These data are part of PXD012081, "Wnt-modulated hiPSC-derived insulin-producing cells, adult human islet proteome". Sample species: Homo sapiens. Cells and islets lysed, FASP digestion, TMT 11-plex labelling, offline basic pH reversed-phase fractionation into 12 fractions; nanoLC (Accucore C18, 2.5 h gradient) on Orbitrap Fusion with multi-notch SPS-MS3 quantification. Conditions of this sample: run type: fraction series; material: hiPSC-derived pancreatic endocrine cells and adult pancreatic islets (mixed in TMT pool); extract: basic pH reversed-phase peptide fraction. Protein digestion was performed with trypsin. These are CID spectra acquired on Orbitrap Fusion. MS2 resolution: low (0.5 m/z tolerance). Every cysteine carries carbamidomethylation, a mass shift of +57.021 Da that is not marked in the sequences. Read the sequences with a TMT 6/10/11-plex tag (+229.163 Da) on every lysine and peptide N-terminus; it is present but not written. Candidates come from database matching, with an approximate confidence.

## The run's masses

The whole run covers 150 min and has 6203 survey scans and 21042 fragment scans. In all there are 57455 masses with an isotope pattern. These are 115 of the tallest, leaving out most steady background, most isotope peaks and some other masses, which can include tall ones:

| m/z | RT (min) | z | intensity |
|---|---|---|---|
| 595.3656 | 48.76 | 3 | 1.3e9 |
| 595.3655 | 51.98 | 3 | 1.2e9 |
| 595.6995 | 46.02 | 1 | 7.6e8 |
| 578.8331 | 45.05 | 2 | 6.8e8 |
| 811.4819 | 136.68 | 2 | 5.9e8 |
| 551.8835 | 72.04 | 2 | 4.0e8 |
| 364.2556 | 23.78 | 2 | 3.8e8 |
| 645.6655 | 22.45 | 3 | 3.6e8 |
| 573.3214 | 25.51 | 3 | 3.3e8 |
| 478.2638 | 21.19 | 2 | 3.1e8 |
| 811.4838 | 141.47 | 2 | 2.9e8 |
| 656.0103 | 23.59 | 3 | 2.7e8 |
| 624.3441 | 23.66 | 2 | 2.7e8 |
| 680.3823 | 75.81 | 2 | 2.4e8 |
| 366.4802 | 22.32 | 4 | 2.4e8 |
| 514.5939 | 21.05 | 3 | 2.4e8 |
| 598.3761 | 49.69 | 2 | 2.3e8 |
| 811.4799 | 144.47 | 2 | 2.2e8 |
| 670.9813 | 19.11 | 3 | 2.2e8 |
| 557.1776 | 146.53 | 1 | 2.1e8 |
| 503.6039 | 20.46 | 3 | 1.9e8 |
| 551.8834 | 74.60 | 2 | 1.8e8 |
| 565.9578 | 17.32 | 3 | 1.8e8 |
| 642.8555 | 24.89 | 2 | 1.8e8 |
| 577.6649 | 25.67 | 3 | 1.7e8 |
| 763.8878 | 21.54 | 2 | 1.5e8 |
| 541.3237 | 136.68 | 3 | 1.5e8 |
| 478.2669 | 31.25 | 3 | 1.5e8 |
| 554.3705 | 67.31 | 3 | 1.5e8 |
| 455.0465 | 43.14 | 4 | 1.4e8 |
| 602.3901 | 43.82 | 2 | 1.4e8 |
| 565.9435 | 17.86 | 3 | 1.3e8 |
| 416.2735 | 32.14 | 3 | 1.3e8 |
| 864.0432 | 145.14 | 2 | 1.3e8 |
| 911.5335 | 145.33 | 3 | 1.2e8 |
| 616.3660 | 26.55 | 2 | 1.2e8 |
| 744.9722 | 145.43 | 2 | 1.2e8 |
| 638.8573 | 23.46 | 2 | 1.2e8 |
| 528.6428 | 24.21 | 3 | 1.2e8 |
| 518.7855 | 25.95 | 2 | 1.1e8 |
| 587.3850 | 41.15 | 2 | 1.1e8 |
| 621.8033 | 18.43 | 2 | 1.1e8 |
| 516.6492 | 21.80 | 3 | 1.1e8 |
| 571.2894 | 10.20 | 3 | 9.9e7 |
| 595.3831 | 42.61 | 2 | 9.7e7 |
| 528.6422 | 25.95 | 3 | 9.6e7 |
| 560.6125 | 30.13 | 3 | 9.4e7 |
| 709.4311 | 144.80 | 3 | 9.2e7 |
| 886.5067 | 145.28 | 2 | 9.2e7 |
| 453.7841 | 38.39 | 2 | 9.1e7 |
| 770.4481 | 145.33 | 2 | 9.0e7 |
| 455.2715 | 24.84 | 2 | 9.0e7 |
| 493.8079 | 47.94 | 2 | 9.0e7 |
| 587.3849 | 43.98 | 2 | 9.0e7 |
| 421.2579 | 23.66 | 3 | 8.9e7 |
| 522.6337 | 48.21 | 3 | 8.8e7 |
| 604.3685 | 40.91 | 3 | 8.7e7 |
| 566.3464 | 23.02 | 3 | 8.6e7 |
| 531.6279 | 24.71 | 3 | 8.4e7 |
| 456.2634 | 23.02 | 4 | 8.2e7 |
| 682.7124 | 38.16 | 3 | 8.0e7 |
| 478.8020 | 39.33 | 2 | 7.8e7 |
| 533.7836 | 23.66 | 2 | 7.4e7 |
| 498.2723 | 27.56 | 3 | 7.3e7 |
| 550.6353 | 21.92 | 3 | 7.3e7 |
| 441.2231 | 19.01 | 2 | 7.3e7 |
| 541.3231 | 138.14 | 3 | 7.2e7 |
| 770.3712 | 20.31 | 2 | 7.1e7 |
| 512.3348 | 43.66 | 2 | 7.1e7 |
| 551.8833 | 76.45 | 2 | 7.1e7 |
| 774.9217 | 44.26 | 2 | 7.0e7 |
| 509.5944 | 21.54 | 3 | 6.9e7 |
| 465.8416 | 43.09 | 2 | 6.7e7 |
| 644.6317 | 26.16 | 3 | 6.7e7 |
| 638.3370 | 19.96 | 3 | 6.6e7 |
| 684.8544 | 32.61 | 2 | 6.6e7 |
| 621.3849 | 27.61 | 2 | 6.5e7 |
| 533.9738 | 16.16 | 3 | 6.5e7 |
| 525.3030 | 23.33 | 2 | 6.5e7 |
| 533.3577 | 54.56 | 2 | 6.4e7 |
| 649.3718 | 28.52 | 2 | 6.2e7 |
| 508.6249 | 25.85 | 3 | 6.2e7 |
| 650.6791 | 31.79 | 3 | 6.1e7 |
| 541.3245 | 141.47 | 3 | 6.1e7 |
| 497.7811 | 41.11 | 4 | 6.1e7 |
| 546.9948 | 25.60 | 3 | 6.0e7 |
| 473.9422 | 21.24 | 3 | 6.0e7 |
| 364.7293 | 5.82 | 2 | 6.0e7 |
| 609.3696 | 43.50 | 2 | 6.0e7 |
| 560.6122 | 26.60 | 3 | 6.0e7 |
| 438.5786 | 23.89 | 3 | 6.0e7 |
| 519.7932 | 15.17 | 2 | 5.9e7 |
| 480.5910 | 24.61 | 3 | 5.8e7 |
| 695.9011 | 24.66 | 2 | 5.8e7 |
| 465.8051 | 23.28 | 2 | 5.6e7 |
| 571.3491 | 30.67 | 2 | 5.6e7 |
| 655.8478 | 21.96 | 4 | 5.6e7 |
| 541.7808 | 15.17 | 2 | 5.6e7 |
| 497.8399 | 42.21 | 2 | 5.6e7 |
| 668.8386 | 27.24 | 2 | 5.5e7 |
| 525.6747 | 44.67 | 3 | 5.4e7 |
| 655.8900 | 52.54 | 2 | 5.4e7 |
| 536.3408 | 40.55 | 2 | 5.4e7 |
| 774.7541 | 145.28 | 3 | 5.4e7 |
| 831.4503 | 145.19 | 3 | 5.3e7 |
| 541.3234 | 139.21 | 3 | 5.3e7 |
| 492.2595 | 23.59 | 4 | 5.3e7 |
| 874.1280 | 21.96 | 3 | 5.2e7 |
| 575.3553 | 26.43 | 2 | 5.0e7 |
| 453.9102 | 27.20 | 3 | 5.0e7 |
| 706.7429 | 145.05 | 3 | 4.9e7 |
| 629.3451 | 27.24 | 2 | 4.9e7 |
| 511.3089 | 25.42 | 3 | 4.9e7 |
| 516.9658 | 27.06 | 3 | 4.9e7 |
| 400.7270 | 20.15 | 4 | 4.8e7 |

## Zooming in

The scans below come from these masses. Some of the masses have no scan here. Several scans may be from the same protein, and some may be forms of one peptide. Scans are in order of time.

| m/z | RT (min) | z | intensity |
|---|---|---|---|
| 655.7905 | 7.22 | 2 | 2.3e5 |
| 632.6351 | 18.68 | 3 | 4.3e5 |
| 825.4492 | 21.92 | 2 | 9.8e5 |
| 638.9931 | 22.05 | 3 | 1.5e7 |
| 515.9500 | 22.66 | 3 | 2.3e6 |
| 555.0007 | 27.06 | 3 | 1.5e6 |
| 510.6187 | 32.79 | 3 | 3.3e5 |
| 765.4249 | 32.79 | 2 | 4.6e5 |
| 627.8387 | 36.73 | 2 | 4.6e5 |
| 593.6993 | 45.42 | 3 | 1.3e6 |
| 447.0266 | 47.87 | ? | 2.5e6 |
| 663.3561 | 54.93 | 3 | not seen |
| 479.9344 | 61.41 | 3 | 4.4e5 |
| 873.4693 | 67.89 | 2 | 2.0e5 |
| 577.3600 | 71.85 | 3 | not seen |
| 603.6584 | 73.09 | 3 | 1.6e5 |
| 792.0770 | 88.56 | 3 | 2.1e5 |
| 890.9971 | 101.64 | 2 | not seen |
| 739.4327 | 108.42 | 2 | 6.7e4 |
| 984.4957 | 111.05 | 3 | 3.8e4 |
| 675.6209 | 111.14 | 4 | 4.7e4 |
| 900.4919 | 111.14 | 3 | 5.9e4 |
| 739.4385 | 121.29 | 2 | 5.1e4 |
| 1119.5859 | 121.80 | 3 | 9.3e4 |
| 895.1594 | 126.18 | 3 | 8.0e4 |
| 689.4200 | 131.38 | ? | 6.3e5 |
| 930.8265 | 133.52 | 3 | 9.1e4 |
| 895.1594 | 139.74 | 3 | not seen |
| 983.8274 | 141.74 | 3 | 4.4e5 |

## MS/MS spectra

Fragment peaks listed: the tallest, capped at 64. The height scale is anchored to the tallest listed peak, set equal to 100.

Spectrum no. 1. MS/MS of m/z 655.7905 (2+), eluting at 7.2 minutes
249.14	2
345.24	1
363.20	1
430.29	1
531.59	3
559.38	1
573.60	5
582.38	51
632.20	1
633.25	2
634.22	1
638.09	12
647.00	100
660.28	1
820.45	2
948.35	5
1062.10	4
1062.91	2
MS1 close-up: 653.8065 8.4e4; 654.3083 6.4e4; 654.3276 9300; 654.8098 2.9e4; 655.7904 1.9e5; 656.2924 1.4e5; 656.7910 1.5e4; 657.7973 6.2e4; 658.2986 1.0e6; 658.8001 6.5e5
Proposed peptides:
1) AETECQNTE (confident, 99%)
Source protein: Keratin, type I cytoskeletal 10 (KRT10, P13645) (or a close relative), a common contaminant
Fragment assignments: 647.00 precursor-H2O++, 948.35 b6, 633.25 y5-H2O, 820.45 b5, 249.14 y2, 430.29 b2, 660.28 b4, 363.20 y3

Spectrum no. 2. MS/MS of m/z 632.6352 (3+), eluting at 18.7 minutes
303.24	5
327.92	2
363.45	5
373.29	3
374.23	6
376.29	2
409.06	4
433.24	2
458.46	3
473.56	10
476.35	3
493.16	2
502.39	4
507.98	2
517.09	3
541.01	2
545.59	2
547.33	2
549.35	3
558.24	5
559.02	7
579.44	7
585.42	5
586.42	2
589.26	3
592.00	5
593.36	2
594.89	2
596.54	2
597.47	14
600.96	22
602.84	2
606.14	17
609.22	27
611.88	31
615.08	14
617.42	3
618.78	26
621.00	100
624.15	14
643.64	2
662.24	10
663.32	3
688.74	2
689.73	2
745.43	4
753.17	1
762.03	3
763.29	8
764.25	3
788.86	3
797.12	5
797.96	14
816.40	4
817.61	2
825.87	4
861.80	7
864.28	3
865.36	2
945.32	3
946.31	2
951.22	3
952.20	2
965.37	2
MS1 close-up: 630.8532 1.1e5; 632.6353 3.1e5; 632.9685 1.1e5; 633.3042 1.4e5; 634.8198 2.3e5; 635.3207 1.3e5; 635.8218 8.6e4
Proposed peptides:
1) NLQCAESTTCQAGAR (fairly confident, 90%)
Source protein: Gamma-tubulin complex component 5 (TUBGCP5, Q96RT8)
Fragment assignments: 609.22 b9-H2O++ or b9-NH3++, 662.24 y6, 473.56 b6++, 763.29 y7, 374.23 y4, 303.24 y3, 585.42 b3, 502.39 y5, 816.40 b5, 745.43 b4, 663.32 y6 isotope, 764.25 y7 isotope, 476.35 y9++, 864.28 y8, 586.42 b3 isotope, 541.01 y10++, 865.36 y8 isotope

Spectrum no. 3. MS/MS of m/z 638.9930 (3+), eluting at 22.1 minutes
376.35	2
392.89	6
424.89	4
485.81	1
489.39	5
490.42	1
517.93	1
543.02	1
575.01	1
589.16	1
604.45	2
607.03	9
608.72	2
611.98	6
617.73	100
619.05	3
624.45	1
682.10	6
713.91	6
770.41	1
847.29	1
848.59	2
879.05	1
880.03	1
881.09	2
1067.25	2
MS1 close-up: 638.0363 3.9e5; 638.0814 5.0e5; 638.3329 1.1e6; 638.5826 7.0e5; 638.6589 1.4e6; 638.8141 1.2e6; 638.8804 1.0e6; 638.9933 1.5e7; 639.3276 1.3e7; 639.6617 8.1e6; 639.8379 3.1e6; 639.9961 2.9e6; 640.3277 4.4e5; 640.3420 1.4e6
Proposed peptides:
1) M[Oxidation]RAEDGENYDIK (fairly confident, 90%)
Source protein: Tubulin-specific chaperone A (TBCA, O75347)
Fragment assignments: 713.91 b10++, 489.39 y2, 424.89 b5++, 490.42 y2 isotope

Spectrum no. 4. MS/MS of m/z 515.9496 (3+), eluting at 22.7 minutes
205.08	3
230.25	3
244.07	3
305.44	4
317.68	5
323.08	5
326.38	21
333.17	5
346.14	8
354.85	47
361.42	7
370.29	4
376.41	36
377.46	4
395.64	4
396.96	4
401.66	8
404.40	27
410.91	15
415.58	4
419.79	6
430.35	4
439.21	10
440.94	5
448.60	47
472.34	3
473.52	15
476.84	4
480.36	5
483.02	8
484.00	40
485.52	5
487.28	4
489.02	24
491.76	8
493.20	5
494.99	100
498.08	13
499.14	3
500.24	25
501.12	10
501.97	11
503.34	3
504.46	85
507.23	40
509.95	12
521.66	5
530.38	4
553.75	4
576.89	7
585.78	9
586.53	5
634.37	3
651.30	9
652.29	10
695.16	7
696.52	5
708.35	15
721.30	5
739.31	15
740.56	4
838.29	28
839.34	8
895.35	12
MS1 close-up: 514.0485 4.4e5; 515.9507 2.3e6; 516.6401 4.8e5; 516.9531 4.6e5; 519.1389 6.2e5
Proposed peptides:
1) SATYSVGM[Oxidation]QK (confident, 99%)
Source protein: Rhophilin-2 (RHPN2, Q8IUC4) (or a close relative)
Fragment assignments: 504.46 y2, 448.60 b7++, 354.85 y4++, 376.41 y1, 838.29 b6, 404.40 y5++, 489.02 b3, 326.38 y3++, 708.35 y4, 739.31 b5, 410.91 b6-H2O++, 895.35 b7, 509.95 precursor-H2O+++, 652.29 b4, 585.78 b9++, 651.30 y3, 839.34 b6 isotope, 419.79 b6++, 487.28 y2-NH3, 377.46 y1 isotope

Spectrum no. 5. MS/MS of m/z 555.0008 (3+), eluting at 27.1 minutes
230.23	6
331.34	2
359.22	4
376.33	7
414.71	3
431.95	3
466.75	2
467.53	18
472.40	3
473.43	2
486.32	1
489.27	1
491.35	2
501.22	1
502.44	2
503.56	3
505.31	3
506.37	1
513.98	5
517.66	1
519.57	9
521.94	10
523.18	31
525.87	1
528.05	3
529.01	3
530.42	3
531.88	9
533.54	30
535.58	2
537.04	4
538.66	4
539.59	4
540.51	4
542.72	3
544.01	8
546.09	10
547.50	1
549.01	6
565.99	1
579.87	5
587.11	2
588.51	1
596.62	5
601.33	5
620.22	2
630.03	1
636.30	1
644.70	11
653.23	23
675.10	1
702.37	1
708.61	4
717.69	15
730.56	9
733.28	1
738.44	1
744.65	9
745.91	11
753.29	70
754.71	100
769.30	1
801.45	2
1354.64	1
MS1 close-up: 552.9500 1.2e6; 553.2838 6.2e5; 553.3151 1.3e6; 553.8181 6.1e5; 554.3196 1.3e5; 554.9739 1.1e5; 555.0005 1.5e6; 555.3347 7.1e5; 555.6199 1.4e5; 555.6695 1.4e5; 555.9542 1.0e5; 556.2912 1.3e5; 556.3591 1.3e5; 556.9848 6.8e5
Proposed peptides:
1) ELEEAKEK (confident, 99%)
Source protein: Nuclear cap-binding protein subunit 1 (NCBP1, Q09161)
Fragment assignments: 523.18 y5-H2O++, 653.23 y7++, 467.53 y4++, 644.70 b7++ or y7-NH3++, 531.88 y5++, 730.56 b4, 376.33 y1, 579.87 b6++, 596.62 y6++, 601.33 b3, 359.22 b1, 431.95 y3++, 505.31 y2, 472.40 b2, 801.45 b5, 506.37 y2 isotope

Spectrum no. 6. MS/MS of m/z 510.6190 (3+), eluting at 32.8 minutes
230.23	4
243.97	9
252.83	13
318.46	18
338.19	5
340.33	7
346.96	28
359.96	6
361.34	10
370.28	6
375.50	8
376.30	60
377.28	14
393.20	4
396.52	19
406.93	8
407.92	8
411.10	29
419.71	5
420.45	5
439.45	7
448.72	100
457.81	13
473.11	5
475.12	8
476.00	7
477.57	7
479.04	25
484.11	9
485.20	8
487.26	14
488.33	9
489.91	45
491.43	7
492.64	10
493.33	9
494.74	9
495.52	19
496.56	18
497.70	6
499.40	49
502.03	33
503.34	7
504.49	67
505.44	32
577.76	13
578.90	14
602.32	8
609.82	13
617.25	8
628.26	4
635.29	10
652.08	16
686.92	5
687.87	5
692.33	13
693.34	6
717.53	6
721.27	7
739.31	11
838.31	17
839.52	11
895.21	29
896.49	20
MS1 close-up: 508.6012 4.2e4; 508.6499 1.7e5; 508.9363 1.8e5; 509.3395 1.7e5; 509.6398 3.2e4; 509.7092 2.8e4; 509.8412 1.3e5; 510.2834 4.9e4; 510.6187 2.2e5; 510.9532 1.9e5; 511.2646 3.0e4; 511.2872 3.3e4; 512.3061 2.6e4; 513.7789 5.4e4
Against scan 4, this peptide measures about 15.99 Da lighter. Recurring here: scan 4's b4, b5, b6, b6++, b7, b7++ and y1. Moved by the same mass, divided by the ion's charge: scan 4's b9++ to 577.76, y3 to 635.29, y4 to 692.33, y5++ to 396.52.
Proposed peptides:
1) SATYSVGMQK (confident, 99%)
Source protein: Rhophilin-2 (RHPN2, Q8IUC4) (or a close relative)
Fragment assignments: 448.72 b7++, 376.30 y1, 895.21 b7, 396.52 y5++, 838.31 b6, 652.08 b4, 377.28 y1 isotope, 487.26 y2-NH3, 252.83 y2++, 692.33 y4, 577.76 b9++, 739.31 b5, 361.34 b5-H2O++, 635.29 y3, 617.25 y3-H2O, 721.27 b5-H2O, 693.34 y4 isotope, 419.71 b6++

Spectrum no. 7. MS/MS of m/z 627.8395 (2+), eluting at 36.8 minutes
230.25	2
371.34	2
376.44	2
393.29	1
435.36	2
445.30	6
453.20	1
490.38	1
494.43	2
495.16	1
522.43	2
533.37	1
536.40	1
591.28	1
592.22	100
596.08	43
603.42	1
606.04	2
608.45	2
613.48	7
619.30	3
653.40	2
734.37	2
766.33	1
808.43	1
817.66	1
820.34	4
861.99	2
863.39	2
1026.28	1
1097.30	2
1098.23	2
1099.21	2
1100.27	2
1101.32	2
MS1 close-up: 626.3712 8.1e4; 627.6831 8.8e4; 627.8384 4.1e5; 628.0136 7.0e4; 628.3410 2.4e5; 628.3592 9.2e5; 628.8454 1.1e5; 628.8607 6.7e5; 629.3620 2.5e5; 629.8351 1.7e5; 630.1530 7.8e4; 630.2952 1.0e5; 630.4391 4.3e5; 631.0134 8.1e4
Proposed peptides:
1) GFVTADM[Oxidation]IR (fairly confident, 90%)
Source protein: NADH-cytochrome b5 reductase 1 (CYB5R1, Q9UHQ9)
Fragment assignments: 820.34 b6

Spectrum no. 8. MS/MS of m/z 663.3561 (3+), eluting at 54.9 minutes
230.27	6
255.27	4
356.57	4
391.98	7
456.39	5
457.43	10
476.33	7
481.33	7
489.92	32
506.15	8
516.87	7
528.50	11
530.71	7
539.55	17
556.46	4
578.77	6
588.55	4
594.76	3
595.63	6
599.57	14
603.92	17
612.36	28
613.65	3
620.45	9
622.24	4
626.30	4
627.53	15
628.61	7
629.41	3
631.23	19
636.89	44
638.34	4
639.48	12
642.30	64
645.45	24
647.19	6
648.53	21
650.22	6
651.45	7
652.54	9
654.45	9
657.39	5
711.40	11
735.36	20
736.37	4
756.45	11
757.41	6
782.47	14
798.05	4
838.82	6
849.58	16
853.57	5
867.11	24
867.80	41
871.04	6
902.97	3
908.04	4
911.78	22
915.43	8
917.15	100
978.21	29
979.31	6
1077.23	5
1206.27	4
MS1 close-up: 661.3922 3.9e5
Proposed peptides:
1) MDSTANEVEAVKVH (confident, 99%)
Source protein: Protein disulfide-isomerase (P4HB, P07237)
Fragment assignments: 917.15 b13++, 867.80 b12++, 489.92 b7++, 612.36 y3, 735.36 b5, 539.55 b8++, 603.92 b9++, 627.53 y9++, 782.47 y5, 639.48 b10++, 711.40 y4, 476.33 b2, 456.39 y6++, 736.37 b5 isotope, 594.76 b9-H2O++

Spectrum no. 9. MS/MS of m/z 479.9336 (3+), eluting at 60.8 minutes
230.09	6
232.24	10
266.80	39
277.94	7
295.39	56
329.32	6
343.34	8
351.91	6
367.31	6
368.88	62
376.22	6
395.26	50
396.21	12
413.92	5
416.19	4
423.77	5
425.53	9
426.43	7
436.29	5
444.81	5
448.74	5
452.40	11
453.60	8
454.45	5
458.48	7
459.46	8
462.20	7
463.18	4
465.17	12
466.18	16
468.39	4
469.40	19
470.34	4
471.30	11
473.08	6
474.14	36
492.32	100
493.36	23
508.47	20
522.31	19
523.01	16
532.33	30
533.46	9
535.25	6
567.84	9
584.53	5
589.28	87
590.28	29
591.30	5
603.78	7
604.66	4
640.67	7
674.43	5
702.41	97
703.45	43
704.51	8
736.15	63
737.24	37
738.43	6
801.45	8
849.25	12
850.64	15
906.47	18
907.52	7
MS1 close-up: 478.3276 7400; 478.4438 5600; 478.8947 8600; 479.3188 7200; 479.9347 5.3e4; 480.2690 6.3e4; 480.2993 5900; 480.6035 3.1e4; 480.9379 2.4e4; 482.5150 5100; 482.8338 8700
Proposed peptides:
1) VYPLFGHYGR (confident, 99%)
Source protein: CUB and zona pellucida-like domain-containing protein 1 (CUZD1, Q86UP6)
Fragment assignments: 492.32 b2, 702.41 b4, 589.28 y5 or b3, 736.15 y6, 368.88 y6++, 295.39 y5++, 395.26 y3, 703.45 b4 isotope, 266.80 y4++, 737.24 y6 isotope, 532.33 y4, 493.36 b2 isotope, 522.31 b7++, 906.47 b6, 849.25 y7 or b5, 396.21 y3 isotope, 232.24 y2, 533.46 y4 isotope, 425.53 y7++ or b5++, 907.52 b6 isotope, 603.78 b8++, 329.32 b1

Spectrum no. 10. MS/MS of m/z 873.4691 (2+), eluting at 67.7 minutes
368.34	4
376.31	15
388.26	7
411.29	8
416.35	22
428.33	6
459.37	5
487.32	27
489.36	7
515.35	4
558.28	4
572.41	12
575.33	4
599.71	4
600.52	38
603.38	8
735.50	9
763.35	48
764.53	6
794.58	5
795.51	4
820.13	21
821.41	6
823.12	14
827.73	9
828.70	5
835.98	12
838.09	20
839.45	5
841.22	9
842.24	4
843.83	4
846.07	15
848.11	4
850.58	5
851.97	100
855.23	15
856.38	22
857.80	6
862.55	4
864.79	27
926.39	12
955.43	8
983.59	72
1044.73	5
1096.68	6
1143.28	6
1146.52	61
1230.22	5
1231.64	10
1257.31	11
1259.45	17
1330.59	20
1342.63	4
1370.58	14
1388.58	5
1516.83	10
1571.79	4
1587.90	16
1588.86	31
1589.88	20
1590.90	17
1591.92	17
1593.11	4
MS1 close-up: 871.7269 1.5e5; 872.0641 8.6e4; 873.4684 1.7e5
Proposed peptides:
1) GEALYGYCNLK (confident, 99%)
Source protein: Zinc finger CCCH-type antiviral protein 1-like (ZC3HAV1L, Q96H79)
Fragment assignments: 983.59 y6, 1146.52 y7, 763.35 y4 or b5, 600.52 b4, 487.32 b3, 416.35 b2, 1330.59 y9, 1259.45 y8, 376.31 y1, 1370.58 b10, 926.39 y5, 572.41 a4, 1257.31 b9, 603.38 y3, 955.43 a7, 489.36 y2, 388.26 a2, 1143.28 b8, 459.37 a3, 1342.63 a10

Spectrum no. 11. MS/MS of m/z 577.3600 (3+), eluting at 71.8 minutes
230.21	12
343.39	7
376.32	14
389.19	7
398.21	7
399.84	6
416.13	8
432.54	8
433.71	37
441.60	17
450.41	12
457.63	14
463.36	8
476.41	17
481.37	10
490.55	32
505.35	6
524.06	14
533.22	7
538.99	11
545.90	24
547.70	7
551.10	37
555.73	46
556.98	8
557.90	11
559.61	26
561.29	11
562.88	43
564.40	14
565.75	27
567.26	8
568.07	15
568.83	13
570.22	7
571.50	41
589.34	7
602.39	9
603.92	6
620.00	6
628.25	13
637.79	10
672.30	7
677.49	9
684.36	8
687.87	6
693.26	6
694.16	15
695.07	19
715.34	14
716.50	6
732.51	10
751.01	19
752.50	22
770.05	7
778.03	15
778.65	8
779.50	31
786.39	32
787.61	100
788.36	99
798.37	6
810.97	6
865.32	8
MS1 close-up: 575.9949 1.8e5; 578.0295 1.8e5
Proposed peptides:
1) LNLNNTVLSKR (fairly confident, 90%)
Source protein: Bifunctional glutamate/proline--tRNA ligase (EPRS1, P07814)
Fragment assignments: 571.50 precursor-H2O+++, 524.06 y7++, 450.41 b6++, 637.79 y9++, 732.51 y4, 602.39 y3-NH3, 684.36 b4, 778.65 b10++, 343.39 b1, 570.22 b3, 798.37 b5, 399.84 b5++

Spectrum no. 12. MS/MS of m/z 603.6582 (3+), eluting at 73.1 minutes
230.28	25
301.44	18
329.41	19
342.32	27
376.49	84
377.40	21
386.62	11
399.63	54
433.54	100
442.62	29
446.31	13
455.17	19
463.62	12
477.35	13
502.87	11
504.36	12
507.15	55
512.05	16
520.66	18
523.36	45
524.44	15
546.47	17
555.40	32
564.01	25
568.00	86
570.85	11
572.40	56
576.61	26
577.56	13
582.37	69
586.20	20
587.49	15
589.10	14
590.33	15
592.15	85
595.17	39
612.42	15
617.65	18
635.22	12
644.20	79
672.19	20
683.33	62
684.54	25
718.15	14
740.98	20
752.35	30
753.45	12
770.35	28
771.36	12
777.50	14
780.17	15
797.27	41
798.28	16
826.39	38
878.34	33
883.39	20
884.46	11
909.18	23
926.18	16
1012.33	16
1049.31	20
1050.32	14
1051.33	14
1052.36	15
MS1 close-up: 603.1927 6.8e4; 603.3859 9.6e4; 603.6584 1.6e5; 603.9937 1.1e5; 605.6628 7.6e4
Proposed peptides:
1) APTLASLENCM[Oxidation]K (confident, 99%)
Source protein: Translocation protein SEC63 homolog (SEC63, Q9UGP8)
Fragment assignments: 433.54 b7-H2O++, 644.20 b10++, 683.33 y3, 507.15 b8++, 523.36 y2, 797.27 y4, 442.62 b7++, 770.35 b6, 342.32 y3++ or b5++, 564.01 b9++ or y7++, 883.39 b7, 520.66 y6++, 798.28 y4 isotope, 926.18 y5, 524.44 y2 isotope, 612.42 b4, 771.36 b6 isotope, 884.46 b7 isotope

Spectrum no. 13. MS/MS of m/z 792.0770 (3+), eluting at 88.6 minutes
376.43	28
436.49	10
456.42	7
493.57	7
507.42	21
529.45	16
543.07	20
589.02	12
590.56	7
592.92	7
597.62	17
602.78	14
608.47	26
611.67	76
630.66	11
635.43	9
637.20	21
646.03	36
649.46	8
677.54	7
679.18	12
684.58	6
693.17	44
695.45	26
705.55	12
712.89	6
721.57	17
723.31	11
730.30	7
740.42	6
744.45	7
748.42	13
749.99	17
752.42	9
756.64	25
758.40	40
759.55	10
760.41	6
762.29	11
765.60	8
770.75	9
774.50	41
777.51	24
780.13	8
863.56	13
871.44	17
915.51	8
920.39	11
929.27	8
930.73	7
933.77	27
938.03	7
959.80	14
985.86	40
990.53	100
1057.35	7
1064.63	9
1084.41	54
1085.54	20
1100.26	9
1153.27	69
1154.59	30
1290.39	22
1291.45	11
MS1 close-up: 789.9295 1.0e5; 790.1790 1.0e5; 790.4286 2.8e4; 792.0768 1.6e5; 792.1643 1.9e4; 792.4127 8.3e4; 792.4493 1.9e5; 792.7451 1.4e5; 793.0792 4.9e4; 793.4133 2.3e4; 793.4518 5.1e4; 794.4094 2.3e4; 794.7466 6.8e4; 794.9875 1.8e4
Proposed peptides:
1) DALTQINVHYGGVQNLCSR (confident, 99%)
Source protein: Plasma membrane calcium-transporting ATPase 4 (ATP2B4, P23634)
Fragment assignments: 990.53 y9, 611.67 b9++, 1153.27 y10, 1084.41 b8, 693.17 b10++, 758.40 b5, 646.03 y11++, 695.45 y12++, 777.51 y6, 1290.39 y11, 1085.54 b8 isotope, 871.44 b6, 749.99 b12++, 721.57 b11++, 529.45 b3, 863.56 b14++, 1291.45 y11 isotope, 920.39 b15++, 759.55 b5 isotope, 752.42 y13++, 649.46 y5, 915.51 y8-H2O, 1057.35 b17++, 677.54 y18+++, 740.42 b5-H2O

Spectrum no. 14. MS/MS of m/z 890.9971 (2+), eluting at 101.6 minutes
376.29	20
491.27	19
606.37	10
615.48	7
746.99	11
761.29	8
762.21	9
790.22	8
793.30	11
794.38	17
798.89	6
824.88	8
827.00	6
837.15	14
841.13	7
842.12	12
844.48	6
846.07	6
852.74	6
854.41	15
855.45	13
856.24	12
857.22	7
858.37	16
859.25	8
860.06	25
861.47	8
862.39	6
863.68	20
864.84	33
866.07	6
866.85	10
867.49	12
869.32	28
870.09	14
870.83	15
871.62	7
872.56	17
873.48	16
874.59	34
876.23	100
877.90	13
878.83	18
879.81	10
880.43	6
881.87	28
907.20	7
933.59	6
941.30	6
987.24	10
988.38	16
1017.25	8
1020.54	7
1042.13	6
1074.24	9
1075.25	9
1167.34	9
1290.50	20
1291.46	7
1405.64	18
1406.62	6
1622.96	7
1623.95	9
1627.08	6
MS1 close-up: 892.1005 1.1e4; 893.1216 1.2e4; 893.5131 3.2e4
Proposed peptides:
1) NAAQFLLSTN[Deamidated]DK (confident, 99%)
Source protein: Serine/threonine-protein phosphatase 2A 55 kDa regulatory subunit B alpha isoform (PPP2R2A, P63151)
Fragment assignments: 874.59 b6, 881.87 precursor-H2O++, 376.29 y1, 491.27 y2, 1405.64 b11, 794.38 y5, 606.37 y3, 761.29 b5, 1020.54 y7, 1406.62 b11 isotope

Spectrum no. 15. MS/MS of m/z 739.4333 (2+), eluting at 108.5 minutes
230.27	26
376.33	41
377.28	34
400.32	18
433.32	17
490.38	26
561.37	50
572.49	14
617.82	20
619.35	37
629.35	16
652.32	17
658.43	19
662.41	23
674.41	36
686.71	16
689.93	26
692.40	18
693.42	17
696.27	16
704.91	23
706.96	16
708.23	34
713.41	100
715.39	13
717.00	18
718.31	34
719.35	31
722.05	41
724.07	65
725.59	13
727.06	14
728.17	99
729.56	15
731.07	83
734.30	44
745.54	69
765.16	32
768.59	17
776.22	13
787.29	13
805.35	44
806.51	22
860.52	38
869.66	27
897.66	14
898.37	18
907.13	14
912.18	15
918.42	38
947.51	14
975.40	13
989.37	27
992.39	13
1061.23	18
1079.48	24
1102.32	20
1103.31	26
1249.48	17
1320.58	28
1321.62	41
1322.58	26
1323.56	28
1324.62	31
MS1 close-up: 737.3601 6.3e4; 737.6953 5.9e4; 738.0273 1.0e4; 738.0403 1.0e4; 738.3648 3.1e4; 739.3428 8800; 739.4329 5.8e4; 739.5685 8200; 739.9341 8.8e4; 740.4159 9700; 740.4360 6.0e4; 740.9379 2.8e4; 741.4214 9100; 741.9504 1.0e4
Proposed peptides:
1) AVSWLCVGK (fairly confident, 90%)
Source protein: Centromere protein I (CENPI, Q92674)
Fragment assignments: 805.35 y5, 376.33 y1, 806.51 y5 isotope, 400.32 b2, 692.40 y4, 768.59 b5-H2O, 433.32 y2

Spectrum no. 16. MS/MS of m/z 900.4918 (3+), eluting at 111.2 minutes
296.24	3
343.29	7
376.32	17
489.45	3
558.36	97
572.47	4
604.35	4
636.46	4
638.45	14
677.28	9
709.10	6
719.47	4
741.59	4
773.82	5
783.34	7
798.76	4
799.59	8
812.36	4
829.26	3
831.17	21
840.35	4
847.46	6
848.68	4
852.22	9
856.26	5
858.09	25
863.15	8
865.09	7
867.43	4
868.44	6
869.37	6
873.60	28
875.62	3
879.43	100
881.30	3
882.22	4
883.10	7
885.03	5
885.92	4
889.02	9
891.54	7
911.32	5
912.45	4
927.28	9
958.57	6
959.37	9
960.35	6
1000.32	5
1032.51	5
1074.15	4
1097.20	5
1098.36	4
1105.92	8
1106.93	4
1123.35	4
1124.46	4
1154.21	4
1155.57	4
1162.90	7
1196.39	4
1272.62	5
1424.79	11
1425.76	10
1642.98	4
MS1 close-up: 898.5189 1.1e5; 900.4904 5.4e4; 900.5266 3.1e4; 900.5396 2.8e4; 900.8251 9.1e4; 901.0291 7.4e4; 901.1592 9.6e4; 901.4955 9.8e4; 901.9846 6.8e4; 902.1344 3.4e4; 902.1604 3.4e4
Proposed peptides:
1) M[Oxidation]KIPETLEEDQQFM[Oxidation]LK (confident, 99%)
Source protein: Translocation protein SEC63 homolog (SEC63, Q9UGP8)
Fragment assignments: 831.17 b10++, 376.32 y1, 959.37 b12++, 927.28 y13++, 783.34 y4, 709.10 b8++, 847.46 b3, 1032.51 b13++, 636.46 y3, 489.45 y2

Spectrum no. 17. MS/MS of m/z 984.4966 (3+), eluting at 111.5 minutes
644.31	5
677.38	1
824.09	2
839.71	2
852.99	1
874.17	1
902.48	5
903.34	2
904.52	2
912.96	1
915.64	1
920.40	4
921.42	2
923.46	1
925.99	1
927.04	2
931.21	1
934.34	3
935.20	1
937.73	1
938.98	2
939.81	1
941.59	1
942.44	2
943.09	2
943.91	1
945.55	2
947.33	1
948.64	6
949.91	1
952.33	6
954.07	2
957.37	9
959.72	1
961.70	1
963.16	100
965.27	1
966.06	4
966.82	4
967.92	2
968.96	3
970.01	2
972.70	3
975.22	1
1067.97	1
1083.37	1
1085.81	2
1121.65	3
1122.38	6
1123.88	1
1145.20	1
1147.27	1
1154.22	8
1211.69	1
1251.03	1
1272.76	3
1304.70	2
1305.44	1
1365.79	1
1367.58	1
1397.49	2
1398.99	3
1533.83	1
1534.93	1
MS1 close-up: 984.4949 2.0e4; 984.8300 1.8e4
Proposed peptides:
1) IWDLNM[Oxidation]ENRPVETYQVHEYLR picked at isotope +1 (leaning, 75%)
Source protein: Serine/threonine-protein phosphatase 2A 55 kDa regulatory subunit B alpha isoform (PPP2R2A, P63151), if the peptide is right
Fragment assignments: 1154.22 y18++, 902.48 y14++, 644.31 b3

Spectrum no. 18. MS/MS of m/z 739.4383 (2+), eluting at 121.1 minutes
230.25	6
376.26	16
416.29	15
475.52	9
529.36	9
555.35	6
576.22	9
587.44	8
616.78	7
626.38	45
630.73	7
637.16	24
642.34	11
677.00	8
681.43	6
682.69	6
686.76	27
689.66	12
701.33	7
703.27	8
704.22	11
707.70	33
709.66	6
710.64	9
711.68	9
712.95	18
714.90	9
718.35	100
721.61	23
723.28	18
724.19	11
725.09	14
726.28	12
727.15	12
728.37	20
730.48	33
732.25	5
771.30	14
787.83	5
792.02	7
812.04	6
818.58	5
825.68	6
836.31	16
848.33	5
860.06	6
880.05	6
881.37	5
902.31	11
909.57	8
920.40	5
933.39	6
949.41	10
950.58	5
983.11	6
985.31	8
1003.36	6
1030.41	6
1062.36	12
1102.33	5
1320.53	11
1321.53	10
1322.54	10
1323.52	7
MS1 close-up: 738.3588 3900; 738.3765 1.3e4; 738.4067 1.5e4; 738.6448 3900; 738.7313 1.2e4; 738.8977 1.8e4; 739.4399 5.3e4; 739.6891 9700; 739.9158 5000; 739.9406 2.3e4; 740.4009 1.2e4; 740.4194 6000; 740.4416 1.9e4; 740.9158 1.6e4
Proposed peptides:
1) ADILEMTVK (confident, 99%)
Source protein: Transcription factor HES-1 (HES1, Q14469)
Fragment assignments: 730.48 precursor-H2O++, 707.70 y4, 376.26 y1, 836.31 y5, 416.29 b2, 771.30 b5, 1062.36 y7, 642.34 b4, 902.31 b6, 949.41 y6, 576.22 y3, 529.36 b3, 475.52 y6++ or y2, 985.31 b7-H2O, 1003.36 b7, 950.58 y6 isotope, 1102.33 b8

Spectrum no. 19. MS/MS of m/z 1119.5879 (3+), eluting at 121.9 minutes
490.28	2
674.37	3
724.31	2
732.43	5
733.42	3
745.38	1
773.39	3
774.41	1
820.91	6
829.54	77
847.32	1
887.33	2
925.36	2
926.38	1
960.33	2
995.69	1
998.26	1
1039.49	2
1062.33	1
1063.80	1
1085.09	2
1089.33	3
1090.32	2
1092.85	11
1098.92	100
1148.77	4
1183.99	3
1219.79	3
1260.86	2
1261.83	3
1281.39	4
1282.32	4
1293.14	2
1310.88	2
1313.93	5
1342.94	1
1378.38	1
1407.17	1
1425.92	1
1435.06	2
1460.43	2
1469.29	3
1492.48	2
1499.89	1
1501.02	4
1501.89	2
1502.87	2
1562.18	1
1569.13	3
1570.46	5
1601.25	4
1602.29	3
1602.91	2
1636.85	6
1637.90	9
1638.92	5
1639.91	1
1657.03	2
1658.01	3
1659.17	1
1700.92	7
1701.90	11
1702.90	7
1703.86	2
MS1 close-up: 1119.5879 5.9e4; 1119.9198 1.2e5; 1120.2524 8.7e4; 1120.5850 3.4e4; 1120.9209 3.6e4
Proposed peptides:
1) QSTQVM[Oxidation]AASMSAFDPLKNQDEINK (leaning, 70%)
2) QSTQVMAASM[Oxidation]SAFDPLKNQDEINK (doubtful, 25%)
These differ only in where the modification sits.
Source protein: Protein TFG (TFG, Q92734)
Fragment assignments, assuming the first: 1700.92 b14, 732.43 y4, 773.39 b5, 1183.99 y17++, 674.37 b4, 733.42 y4 isotope, 774.41 b5 isotope

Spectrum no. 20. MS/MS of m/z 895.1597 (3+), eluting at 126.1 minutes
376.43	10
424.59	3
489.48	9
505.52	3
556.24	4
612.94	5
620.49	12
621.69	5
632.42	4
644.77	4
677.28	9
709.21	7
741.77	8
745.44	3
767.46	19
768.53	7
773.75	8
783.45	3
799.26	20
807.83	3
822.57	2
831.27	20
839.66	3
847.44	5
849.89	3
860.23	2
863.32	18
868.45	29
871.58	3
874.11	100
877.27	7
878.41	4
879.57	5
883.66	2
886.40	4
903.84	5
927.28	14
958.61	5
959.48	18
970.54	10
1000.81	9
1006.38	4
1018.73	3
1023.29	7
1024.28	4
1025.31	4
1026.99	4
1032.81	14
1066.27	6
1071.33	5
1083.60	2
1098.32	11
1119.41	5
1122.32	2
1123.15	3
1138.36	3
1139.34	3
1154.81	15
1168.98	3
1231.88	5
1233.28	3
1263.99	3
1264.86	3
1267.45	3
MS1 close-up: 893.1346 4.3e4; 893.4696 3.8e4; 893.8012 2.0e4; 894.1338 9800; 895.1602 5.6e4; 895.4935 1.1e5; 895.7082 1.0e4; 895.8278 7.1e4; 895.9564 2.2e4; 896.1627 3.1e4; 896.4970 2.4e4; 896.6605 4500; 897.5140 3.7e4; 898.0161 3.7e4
Against scan 16, the neutral mass is about 16.00 Da lighter. Shared peaks include that scan's b8++, b10++, b12++, b13++, y1 and y2. Moved by the same mass: scan 16's y3 to 620.49, y4 to 767.46.
Proposed peptides:
1) M[Oxidation]KIPETLEEDQQFMLK (confident, 99%)
Source protein: Translocation protein SEC63 homolog (SEC63, Q9UGP8)
Fragment assignments: 831.27 b10++, 767.46 y4, 959.48 b12++, 1032.81 b13++, 620.49 y3, 1098.32 b14++, 376.43 y1, 489.48 y2, 773.75 b9++, 768.53 y4 isotope, 709.21 b8++

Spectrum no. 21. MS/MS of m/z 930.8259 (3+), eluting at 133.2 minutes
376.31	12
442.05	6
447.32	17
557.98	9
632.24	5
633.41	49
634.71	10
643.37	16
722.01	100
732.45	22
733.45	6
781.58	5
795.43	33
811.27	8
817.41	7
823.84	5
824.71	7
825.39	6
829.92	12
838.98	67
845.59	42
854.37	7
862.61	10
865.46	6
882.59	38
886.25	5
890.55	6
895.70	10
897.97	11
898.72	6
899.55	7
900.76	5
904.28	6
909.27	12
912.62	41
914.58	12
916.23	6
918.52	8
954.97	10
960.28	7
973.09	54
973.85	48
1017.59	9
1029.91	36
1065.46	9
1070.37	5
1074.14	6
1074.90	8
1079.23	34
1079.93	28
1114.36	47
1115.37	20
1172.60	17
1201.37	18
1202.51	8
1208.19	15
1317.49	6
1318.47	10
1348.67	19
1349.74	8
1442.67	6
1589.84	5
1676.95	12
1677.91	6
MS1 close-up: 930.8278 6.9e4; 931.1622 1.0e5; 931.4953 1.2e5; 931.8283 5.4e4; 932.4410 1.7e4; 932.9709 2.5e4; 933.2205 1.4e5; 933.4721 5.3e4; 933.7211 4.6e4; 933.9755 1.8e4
Proposed peptides:
1) RSVAPAAPTSCDFSPGDLVWAK (confident, 99%)
Source protein: DNA mismatch repair protein Msh6 (MSH6, P52701)
Fragment assignments: 722.01 b12++, 838.98 b14++, 633.41 y3, 1114.36 y8, 845.59 y5, 882.59 b7, 1029.91 b18++, 1079.23 b19++, 795.43 b13++, 732.45 y4 or y11++, 1115.37 y8 isotope, 1348.67 y10, 1172.60 b20++, 447.32 y2, 643.37 b4, 1208.19 b21++, 1676.95 b14, 829.92 b14-H2O++, 376.31 y1, 954.97 y15++, 1017.59 y7, 557.98 y8++, 1065.46 y18-H2O++, 1349.74 y10 isotope, 1074.90 y18++, 1442.67 b12, 442.05 b7++, 865.46 b7-NH3, 916.23 b16++, 1677.91 b14 isotope, 1589.84 b13

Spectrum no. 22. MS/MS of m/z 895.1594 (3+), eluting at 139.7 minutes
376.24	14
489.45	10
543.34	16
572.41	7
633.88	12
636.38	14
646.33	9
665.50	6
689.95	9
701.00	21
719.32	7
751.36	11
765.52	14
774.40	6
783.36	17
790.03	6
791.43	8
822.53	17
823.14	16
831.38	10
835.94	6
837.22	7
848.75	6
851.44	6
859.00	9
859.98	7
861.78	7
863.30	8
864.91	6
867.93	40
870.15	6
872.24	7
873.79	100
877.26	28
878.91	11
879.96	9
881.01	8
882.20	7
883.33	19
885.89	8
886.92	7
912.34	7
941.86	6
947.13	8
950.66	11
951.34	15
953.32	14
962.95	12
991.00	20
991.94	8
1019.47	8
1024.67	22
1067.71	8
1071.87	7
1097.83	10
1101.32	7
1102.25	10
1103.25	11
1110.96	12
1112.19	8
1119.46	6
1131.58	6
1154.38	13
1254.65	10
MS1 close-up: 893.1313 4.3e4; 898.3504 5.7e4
Same precursor as scan 20, but 14 min later. A modification may sit on another residue here, which would move the fragments between the two sites. The peaks in common include scan 20's b14++, y1 and y2.
Proposed peptides:
1) MKIPETLEEDQQFM[Oxidation]LK (confident, 99%)
Source protein: Translocation protein SEC63 homolog (SEC63, Q9UGP8)
Fragment assignments: 1024.67 b13++, 701.00 b8++, 783.36 y4, 823.14 b10++, 951.34 b12++, 765.52 b9++, 636.38 y3, 376.24 y1, 1154.38 y7 or b15++, 831.38 b3, 1097.83 b14++, 489.45 y2, 1254.65 b7-NH3

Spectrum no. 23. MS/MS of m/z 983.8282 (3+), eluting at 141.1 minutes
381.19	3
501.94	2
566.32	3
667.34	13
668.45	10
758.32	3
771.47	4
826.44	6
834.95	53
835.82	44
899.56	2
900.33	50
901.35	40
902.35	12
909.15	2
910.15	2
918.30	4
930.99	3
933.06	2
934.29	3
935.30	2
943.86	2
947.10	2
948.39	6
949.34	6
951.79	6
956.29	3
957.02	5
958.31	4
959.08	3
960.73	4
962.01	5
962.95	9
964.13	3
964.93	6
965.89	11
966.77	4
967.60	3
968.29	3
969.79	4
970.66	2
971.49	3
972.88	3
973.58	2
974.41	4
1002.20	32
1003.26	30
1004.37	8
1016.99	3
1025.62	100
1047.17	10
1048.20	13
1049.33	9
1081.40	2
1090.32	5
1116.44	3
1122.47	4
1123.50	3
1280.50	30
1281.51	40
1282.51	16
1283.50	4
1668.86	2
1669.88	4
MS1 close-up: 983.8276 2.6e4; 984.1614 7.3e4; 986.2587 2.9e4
Proposed peptides:
1) LLDSLEPPGEPGPSTNIPEN[Deamidated]DTVDGR (doubtful, 15%)
2) LLDSLEPPGEPGPSTNIPENDTVDGR picked at isotope +1 (doubtful, 10%)
3) LLDSLEPPGEPGPSTN[Deamidated]IPENDTVDGR (doubtful, 10%)
Source protein: Protein TFG (TFG, Q92734), if the peptide is right
Fragment assignments, assuming the first: 1025.62 y20++, 834.95 y16++, 900.33 b6, 1280.50 b10, 964.93 b17-H2O++, 771.47 b5, 758.32 y14++, 1116.44 y10

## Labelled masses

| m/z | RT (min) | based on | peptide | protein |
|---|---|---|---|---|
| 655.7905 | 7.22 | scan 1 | AETECQNTE | KRT10 (or a close relative), a contaminant |
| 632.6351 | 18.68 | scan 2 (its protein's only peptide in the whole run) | NLQCAESTTCQAGAR | TUBGCP5 (rests on one peptide) |
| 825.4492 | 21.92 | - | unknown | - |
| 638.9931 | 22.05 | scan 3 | M[Oxidation]RAEDGENYDIK | TBCA |
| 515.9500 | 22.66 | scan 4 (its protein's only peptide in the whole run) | SATYSVGM[Oxidation]QK | RHPN2 (or a close relative) (rests on one peptide) |
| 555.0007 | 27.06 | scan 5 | ELEEAKEK | NCBP1 |
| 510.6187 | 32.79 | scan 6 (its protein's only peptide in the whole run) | SATYSVGMQK | RHPN2 (or a close relative) (rests on one peptide) |
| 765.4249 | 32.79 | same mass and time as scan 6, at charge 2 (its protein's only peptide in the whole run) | SATYSVGMQK | RHPN2 (or a close relative) (rests on one peptide) |
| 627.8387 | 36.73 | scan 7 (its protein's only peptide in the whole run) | GFVTADM[Oxidation]IR | CYB5R1 (rests on one peptide) |
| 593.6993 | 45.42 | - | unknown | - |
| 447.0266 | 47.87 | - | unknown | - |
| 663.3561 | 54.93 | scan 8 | MDSTANEVEAVKVH | P4HB |
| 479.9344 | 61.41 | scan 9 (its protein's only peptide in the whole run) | VYPLFGHYGR | CUZD1 (rests on one peptide) |
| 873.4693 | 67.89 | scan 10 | GEALYGYCNLK | ZC3HAV1L |
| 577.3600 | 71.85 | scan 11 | LNLNNTVLSKR | EPRS1 |
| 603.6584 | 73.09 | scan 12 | APTLASLENCM[Oxidation]K | SEC63 |
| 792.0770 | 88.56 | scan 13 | DALTQINVHYGGVQNLCSR | ATP2B4 |
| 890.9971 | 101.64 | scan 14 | NAAQFLLSTN[Deamidated]DK | PPP2R2A |
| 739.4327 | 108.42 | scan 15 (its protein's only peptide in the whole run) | AVSWLCVGK | CENPI (rests on one peptide) |
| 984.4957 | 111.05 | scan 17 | IWDLNM[Oxidation]ENRPVETYQVHEYLR picked at isotope +1 (uncertain) | PPP2R2A, if the peptide is right |
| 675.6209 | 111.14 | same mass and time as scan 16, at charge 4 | M[Oxidation]KIPETLEEDQQFM[Oxidation]LK | SEC63 |
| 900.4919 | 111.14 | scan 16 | M[Oxidation]KIPETLEEDQQFM[Oxidation]LK | SEC63 |
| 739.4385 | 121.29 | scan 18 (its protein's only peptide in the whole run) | ADILEMTVK | HES1 (rests on one peptide) |
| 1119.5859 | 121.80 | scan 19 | QSTQVM[Oxidation]AASMSAFDPLKNQDEINK (site uncertain) | TFG |
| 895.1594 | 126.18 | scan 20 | M[Oxidation]KIPETLEEDQQFMLK | SEC63 |
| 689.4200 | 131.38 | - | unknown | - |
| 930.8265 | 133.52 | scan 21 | RSVAPAAPTSCDFSPGDLVWAK | MSH6 |
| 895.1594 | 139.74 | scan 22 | MKIPETLEEDQQFM[Oxidation]LK | SEC63 |
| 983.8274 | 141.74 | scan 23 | LLDSLEPPGEPGPSTNIPEN[Deamidated]DTVDGR (only a guess) | TFG, if the peptide is right |

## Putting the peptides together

- Scans 12, 16, 20 and 22: 2 peptides of Translocation protein SEC63 homolog (SEC63, Q9UGP8). These scans cover residues 312-327 and 357-368 of its 760 residues.